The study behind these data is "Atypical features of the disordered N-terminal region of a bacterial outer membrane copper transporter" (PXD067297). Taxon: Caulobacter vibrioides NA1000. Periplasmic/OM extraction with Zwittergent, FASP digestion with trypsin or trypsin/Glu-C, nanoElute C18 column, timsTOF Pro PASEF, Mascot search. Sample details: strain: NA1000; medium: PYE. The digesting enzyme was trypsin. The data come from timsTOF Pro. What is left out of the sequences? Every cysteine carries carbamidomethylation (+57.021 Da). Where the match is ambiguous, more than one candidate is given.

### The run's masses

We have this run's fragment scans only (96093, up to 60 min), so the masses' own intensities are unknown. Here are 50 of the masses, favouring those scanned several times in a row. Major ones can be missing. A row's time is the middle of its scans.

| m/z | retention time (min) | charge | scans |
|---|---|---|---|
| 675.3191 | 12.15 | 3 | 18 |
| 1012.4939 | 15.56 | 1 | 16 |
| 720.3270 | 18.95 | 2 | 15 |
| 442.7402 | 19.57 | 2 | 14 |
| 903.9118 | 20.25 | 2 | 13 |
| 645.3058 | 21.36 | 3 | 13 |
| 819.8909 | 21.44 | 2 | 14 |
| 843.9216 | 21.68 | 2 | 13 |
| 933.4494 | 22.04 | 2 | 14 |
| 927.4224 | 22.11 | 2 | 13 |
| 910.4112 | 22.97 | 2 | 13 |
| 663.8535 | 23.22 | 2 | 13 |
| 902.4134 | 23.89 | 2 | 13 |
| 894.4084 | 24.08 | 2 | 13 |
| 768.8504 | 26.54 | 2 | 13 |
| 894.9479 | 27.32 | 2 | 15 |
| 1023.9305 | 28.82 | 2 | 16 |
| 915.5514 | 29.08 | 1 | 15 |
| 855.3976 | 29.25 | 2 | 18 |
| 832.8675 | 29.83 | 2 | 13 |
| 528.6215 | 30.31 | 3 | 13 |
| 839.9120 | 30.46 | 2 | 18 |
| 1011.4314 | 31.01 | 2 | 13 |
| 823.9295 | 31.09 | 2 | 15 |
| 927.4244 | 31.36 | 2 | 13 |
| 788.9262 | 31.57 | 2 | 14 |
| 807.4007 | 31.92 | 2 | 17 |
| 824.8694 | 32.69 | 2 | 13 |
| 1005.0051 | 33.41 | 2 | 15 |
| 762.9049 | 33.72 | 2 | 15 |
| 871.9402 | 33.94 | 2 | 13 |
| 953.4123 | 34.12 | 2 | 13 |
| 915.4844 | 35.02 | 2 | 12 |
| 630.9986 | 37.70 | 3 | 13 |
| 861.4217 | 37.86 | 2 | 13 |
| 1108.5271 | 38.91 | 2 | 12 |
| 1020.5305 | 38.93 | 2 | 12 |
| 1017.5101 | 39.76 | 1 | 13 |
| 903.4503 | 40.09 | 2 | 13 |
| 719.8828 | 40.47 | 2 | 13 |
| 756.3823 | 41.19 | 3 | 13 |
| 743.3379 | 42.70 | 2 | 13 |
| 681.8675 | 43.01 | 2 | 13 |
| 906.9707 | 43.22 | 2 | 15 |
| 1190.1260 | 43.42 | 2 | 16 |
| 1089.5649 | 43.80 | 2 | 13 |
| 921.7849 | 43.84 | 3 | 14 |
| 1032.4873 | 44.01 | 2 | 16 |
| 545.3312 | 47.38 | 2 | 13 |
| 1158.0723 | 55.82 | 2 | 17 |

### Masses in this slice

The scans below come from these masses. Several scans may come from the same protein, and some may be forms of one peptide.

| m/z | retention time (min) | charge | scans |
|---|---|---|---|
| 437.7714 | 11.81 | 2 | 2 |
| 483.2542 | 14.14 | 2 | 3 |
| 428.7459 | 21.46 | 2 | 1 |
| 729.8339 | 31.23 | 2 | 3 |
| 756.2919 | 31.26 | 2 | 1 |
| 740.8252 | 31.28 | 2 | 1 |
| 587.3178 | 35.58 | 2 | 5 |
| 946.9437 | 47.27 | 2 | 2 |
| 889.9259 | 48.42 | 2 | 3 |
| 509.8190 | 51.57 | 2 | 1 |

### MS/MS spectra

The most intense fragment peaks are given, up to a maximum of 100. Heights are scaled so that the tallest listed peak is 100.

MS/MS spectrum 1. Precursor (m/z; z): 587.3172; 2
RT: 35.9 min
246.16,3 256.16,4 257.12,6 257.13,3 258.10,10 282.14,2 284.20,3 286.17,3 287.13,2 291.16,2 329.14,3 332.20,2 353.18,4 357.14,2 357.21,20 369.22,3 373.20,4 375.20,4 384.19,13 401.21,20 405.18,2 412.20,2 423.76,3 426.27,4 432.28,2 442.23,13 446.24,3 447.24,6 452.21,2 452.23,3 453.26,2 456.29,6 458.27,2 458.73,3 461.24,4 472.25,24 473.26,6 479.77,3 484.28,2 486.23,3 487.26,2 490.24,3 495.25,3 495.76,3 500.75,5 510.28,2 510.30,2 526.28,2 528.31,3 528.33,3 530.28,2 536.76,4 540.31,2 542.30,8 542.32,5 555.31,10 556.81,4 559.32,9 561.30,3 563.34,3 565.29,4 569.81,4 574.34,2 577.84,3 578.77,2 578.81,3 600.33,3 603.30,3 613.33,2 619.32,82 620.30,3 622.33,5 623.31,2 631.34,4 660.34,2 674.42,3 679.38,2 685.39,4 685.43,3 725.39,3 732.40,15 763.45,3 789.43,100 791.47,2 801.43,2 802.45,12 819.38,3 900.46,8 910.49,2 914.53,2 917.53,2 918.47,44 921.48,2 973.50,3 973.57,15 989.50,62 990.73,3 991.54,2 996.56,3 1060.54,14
Proposed peptide: LAAEGLFAPER
Assignment confidence: very strong, 99%
Source protein: Exodeoxyribonuclease 7 large subunit (xseA, B8GYM1)
Assignments: 401.21 y3, 472.25 y4, 619.32 y5, 732.40 y6, 789.43 y7, 918.47 y8, 989.50 y9, 495.25 y9^2, 1060.54 y10, 256.16 b3, 442.23 b5, 555.31 b6, 287.13 y2-17, 384.19 y3-17, 900.46 y8-18, 578.81 parent-17^2, 495.76 y9^2 M+1

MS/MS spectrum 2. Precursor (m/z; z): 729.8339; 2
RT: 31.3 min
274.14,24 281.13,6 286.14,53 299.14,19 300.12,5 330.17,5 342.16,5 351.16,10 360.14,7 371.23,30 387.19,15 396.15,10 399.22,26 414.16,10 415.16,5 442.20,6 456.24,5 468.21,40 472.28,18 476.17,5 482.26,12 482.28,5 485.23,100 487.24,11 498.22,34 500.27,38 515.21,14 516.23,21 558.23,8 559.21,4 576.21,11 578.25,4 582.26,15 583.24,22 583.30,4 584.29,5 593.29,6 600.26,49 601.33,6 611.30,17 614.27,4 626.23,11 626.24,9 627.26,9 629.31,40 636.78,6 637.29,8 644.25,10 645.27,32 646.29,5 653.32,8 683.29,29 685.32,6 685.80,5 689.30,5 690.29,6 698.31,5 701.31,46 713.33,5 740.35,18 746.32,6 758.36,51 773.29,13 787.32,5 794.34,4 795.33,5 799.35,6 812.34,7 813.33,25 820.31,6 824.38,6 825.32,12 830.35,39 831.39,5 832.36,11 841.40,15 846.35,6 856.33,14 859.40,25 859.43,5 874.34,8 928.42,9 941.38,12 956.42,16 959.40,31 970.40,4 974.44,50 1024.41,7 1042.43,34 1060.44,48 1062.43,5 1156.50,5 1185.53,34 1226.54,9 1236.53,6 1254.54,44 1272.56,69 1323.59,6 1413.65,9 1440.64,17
Proposed peptide: GIDITEETDPNSPA
Assignment confidence: very strong, 99%
Source protein: Amino acid permease (CCNA_01242, A0A0H3C7N3)
Assignments: 274.14 y3, 485.23 y5, 600.26 y6, 701.31 y7, 830.35 y8, 959.40 y9, 1060.44 y10, 286.14 b3, 399.22 b4, 500.27 b5, 629.31 b6, 758.36 b7, 859.40 b8, 974.44 b9, 1185.53 b11, 1272.56 b12, 468.21 y5-17, 582.26 y6-18, 583.24 y6-17, 683.29 y7-18, 812.34 y8-18, 813.33 y8-17, 941.38 y9-18, 1042.43 y10-18, 1156.50 y11-17, 482.26 b5-18, 611.30 b6-18, 740.35 b7-18, 841.40 b8-18, 956.42 b9-18, 1254.54 b12-18, 371.23 a4, 472.28 a5, 281.13 int. PNS-18, 299.14 int. PNS, 360.14 int. TEE, 414.16 int. DPNS

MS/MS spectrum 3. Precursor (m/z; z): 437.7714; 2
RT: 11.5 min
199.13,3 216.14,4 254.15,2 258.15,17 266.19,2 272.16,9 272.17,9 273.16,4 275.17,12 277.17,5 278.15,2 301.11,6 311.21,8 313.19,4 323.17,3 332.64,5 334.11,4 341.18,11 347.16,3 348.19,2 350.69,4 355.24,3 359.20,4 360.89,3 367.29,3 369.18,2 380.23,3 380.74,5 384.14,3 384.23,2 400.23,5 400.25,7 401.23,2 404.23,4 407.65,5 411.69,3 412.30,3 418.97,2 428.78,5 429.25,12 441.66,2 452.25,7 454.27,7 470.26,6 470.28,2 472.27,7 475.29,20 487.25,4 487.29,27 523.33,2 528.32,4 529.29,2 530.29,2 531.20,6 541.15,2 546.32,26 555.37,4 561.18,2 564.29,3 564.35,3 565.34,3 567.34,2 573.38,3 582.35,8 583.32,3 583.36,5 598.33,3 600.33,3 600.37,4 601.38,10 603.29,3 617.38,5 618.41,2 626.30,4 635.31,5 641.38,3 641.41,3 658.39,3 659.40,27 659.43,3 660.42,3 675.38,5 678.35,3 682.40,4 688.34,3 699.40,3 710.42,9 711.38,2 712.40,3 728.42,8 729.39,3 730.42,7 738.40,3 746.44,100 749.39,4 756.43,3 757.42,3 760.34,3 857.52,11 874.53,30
Proposed peptide: KSIASIQK
Assignment confidence: very strong, 99%
Source protein: Amino acid permease (CCNA_01242, A0A0H3C7N3)
Assignments: 275.17 y2, 475.29 y4, 546.32 y5, 659.40 y6, 746.44 y7, 216.14 b2, 400.25 b4, 487.29 b5, 600.37 b6, 728.42 b7, 258.15 y2-17, 528.32 y5-18, 529.29 y5-17, 641.41 y6-18, 311.21 b3-18, 470.26 b5-17, 582.35 b6-18, 710.42 b7-18, 429.25 parent-17^2, 874.53 parent

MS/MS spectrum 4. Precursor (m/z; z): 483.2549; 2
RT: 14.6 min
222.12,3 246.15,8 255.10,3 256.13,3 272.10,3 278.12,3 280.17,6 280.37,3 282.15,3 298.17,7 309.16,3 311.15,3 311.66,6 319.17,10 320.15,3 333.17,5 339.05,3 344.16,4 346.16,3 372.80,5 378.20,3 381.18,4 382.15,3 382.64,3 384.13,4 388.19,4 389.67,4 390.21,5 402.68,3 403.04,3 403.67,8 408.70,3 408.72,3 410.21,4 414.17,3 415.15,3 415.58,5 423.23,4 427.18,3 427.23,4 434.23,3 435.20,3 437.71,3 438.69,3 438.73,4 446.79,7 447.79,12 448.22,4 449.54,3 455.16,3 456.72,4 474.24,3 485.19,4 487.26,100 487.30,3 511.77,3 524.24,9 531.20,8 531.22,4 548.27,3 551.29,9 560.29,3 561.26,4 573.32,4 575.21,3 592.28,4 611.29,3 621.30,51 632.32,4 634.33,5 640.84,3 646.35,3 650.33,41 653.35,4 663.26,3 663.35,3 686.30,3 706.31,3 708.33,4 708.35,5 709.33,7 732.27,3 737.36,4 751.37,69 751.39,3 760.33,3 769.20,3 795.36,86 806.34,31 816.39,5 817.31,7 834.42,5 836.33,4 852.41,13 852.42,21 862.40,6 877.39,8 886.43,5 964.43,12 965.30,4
Proposed peptide: ITTYPAGSR
Assignment confidence: very strong, 99%
Source protein: Exodeoxyribonuclease 7 large subunit (xseA, B8GYM1)
Assignments: 319.17 y3, 390.21 y4, 487.26 y5, 650.33 y6, 751.37 y7, 852.42 y8, 834.42 y8-18, 298.17 b3-18
Probably mixed in: AVSSPYDAR (2+, m/z 483.24): 524.24 y4, 621.30 y5, 708.33 y6, 795.36 y7

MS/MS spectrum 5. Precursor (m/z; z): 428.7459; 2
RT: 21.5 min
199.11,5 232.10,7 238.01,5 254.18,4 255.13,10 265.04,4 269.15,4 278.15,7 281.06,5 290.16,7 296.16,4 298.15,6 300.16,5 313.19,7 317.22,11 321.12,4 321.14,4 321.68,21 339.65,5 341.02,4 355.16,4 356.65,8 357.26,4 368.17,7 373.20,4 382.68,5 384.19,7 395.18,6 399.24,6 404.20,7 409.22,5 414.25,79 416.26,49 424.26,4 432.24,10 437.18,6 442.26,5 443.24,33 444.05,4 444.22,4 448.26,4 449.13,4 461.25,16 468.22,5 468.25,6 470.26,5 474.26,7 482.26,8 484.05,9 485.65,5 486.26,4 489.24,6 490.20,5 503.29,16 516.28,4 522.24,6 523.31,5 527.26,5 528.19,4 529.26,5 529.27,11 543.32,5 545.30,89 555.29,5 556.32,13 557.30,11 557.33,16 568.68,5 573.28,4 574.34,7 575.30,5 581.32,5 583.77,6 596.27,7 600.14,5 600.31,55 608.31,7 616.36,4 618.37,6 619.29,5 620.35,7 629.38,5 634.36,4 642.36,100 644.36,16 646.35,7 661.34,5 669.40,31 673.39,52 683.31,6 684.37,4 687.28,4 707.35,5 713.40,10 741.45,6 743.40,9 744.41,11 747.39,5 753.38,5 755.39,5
Proposed peptide: LTPEALGR
Assignment confidence: strong, 95%
Source protein: Exodeoxyribonuclease 7 large subunit (xseA, B8GYM1)
Assignments: 416.26 y4, 545.30 y5, 642.36 y6, 321.68 y6^2, 743.40 y7, 399.24 y4-17

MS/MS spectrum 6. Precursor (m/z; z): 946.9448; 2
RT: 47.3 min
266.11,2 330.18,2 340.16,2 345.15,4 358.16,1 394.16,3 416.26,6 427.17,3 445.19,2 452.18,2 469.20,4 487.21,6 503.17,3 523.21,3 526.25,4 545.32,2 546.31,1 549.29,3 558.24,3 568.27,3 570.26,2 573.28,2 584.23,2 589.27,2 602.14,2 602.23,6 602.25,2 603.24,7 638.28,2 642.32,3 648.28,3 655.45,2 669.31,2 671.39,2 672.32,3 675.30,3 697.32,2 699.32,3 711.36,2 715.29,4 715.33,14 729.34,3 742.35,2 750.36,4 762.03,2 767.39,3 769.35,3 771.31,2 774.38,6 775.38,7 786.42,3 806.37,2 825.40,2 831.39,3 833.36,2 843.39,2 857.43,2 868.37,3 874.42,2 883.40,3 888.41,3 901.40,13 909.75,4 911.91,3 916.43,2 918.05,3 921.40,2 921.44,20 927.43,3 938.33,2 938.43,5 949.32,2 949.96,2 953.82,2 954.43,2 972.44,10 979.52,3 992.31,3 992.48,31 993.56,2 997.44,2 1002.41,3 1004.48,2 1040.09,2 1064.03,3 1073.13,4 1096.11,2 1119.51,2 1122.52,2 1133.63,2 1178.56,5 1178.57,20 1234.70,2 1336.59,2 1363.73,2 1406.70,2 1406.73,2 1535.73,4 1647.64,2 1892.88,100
Proposed peptide: GGGSVEDLWAFNDEGLAR
Assignment confidence: strong, 90%
Source protein: Exodeoxyribonuclease 7 large subunit (xseA, B8GYM1)
Assignments: 416.26 y4, 774.38 y7, 921.44 y8, 992.48 y9, 1178.56 y10, 1535.73 y13, 487.21 b6, 602.25 b7, 715.33 b8, 901.40 b9, 972.44 b10, 1119.51 b11, 642.32 y6-18, 340.16 b5-18, 469.20 b6-18, 584.23 b7-18, 697.32 b8-18, 883.40 b9-18, 954.43 b10-18, 938.43 parent-17^2, 1892.88 parent, 358.16 int. EDL

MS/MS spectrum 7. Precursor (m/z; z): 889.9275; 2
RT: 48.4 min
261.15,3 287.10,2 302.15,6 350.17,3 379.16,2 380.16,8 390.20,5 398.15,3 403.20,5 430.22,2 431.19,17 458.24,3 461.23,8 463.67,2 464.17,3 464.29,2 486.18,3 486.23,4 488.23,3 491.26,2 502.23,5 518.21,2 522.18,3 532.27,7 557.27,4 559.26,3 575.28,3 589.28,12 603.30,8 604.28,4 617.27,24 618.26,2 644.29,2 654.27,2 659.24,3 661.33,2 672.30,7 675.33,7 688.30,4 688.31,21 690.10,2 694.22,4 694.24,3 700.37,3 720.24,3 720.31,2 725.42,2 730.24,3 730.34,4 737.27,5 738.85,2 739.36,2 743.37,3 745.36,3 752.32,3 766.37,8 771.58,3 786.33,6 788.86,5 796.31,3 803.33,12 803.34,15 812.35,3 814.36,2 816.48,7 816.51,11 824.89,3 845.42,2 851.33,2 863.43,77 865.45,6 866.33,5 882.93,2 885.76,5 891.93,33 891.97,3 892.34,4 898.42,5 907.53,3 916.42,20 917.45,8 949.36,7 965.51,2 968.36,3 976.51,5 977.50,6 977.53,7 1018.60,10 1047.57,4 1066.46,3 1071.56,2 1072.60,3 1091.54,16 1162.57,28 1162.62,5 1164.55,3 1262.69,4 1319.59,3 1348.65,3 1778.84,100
Proposed peptide: MGLEWADIPYAAAEGGK
Assignment confidence: very strong, 99%
Source protein: Amino acid permease (CCNA_01242, A0A0H3C7N3)
Assignments: 261.15 y3, 390.20 y4, 461.23 y5, 532.27 y6, 603.30 y7, 766.37 y8, 863.43 y9, 976.51 y10, 1091.54 y11, 1162.57 y12, 1348.65 y13, 739.36 y14^2, 302.15 b3, 431.19 b4, 617.27 b5, 688.31 b6, 803.34 b7, 916.42 b8, 845.42 y9-18, 730.34 y14-18^2, 898.42 b8-18, 403.20 a4, 589.28 a5, 1778.84 parent

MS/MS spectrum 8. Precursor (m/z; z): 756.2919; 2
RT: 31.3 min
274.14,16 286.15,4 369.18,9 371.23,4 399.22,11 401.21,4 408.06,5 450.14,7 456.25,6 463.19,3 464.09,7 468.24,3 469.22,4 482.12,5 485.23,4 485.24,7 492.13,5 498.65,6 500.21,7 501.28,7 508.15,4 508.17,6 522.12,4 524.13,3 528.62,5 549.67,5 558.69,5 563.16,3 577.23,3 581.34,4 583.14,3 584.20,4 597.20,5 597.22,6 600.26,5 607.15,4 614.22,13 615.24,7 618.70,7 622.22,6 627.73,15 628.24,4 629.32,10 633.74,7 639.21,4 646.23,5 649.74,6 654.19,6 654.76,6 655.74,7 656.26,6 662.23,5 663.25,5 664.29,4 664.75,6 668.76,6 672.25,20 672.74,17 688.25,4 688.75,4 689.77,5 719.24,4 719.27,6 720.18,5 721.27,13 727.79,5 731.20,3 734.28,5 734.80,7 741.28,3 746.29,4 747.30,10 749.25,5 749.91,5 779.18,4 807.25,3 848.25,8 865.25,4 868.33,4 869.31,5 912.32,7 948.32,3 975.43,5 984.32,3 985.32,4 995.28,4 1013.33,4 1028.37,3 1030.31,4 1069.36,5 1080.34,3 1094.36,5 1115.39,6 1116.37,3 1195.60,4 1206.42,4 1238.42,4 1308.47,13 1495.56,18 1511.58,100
Proposed peptide: GIDITEETDPNSPA + an iron(III) ion in place of three protons (+52.911 Da) (site open)
Assignment confidence: weak, 40%
Source protein: Amino acid permease (CCNA_01242, A0A0H3C7N3), if the peptide is right
Assignments: 274.14 y3, 485.24 y5, 600.26 y6, 399.22 b4, 629.32 b6, 912.32 b8, 1238.42 b11, 865.25 y8-18, 995.28 y9-17, 371.23 a4, 747.30 parent-18^2, 1511.58 parent

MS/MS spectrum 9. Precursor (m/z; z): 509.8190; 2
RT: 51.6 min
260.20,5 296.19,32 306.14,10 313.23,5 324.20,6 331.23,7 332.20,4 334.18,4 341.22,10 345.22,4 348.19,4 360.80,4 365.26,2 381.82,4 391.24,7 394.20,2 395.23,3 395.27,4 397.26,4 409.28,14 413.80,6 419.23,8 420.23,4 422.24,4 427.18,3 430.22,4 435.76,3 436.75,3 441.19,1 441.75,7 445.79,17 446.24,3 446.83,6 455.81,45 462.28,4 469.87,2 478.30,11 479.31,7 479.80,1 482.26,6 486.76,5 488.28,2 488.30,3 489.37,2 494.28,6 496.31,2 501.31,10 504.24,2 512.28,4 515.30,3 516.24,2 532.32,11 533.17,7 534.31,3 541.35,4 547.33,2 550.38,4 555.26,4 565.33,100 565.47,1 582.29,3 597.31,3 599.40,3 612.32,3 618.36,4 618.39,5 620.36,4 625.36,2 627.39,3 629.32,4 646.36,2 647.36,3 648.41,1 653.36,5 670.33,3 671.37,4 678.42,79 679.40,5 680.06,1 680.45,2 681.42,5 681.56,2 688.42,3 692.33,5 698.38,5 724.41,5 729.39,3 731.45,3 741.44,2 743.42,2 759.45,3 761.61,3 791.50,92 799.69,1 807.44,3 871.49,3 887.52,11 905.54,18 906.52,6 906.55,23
Proposed peptide: LNLLSFAIK
Assignment confidence: moderate, 65%
Competing matches: LNLISFAIK (very weak, 30%)
These differ only by I and L, which have the same mass.
Source protein: Amino acid permease (CCNA_01242, A0A0H3C7N3)
Assignments (first sequence): 260.20 y2, 331.23 y3, 478.30 y4, 565.33 y5, 678.42 y6, 791.50 y7, 905.54 y8, 341.22 b3, 688.42 b6, 759.45 b7, 547.33 y5-18, 887.52 y8-18, 324.20 b3-17, 671.37 b6-17, 741.44 b7-18, 313.23 a3, 501.31 parent-17^2, 306.14 int. SFA, 332.20 int. FAI, 348.19 int. LSF

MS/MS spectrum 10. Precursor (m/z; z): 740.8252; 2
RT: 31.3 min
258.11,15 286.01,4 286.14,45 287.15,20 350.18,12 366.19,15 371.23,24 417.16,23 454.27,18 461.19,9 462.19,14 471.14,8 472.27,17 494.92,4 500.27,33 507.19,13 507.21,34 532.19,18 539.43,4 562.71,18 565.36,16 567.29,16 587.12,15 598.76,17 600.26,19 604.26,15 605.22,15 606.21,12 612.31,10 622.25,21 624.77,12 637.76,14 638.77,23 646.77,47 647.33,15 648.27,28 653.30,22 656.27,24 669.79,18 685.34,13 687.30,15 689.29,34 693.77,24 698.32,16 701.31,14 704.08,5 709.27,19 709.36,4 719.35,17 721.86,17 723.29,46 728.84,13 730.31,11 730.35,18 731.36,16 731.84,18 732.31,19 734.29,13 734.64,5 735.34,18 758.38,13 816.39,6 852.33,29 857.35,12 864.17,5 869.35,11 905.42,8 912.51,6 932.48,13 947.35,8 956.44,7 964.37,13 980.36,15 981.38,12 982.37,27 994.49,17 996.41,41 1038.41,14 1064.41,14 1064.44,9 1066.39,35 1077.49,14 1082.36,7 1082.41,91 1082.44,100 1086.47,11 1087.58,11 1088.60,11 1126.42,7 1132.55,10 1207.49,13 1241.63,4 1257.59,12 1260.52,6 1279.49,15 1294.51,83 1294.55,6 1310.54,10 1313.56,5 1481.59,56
Compared with scan 2, the neutral mass is about 21.98 Da heavier. The peaks in common include scan 2's b3 and b5. Moved by the same mass: scan 2's b9 to 996.41, b11 to 1207.49, b12 to 1294.55, y6 to 622.25, y7 to 723.29.
Proposed peptide: GIDITEETDPNSPA with a sodium ion in place of a proton (+21.982 Da) (unlocalised)
Assignment confidence: strong, 90%
Source protein: Amino acid permease (CCNA_01242, A0A0H3C7N3)
Assignments: 622.25 y6, 723.29 y7, 852.33 y8, 981.38 y9, 1082.41 y10, 1310.54 y12, 286.14 b3, 500.27 b5, 996.41 b9, 1207.49 b11, 1294.55 b12, 605.22 y6-17, 964.37 y9-17, 1064.41 y10-18, 472.27 a5, 732.31 parent-17^2, 461.19 int. TEET

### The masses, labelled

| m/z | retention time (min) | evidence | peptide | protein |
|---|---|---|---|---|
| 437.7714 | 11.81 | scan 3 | KSIASIQK | Amino acid permease (A0A0H3C7N3) |
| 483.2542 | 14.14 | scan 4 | ITTYPAGSR | xseA |
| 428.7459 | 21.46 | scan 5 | LTPEALGR | xseA |
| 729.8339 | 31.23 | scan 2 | GIDITEETDPNSPA | Amino acid permease (A0A0H3C7N3) |
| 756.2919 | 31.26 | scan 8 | GIDITEETDPNSPA, carrying an iron(III) ion in place of three protons (+52.911 Da) at an undetermined site (only a guess) | Amino acid permease (A0A0H3C7N3), if the peptide is right |
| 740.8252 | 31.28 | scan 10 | GIDITEETDPNSPA, carrying a sodium ion in place of a proton (+21.982 Da) at an undetermined site | Amino acid permease (A0A0H3C7N3) |
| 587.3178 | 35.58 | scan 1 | LAAEGLFAPER | xseA |
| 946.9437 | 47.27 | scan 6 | GGGSVEDLWAFNDEGLAR | xseA |
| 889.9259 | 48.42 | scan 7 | MGLEWADIPYAAAEGGK | Amino acid permease (A0A0H3C7N3) |
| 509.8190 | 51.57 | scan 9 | LNLLSFAIK (I or L uncertain) | Amino acid permease (A0A0H3C7N3) |

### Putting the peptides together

- Scans 1, 4, 5 and 6: 4 peptides of Exodeoxyribonuclease 7 large subunit (xseA, B8GYM1). These scans cover residues 90-98, 125-135, 215-232 and 355-362 of its 505 residues.
- Scans 2, 3, 7, 9 and 10: 4 peptides of Amino acid permease (CCNA_01242, A0A0H3C7N3). These scans cover residues 10-17, 326-351 and 518-531 of its 531 residues. Scan 8 may belong here too.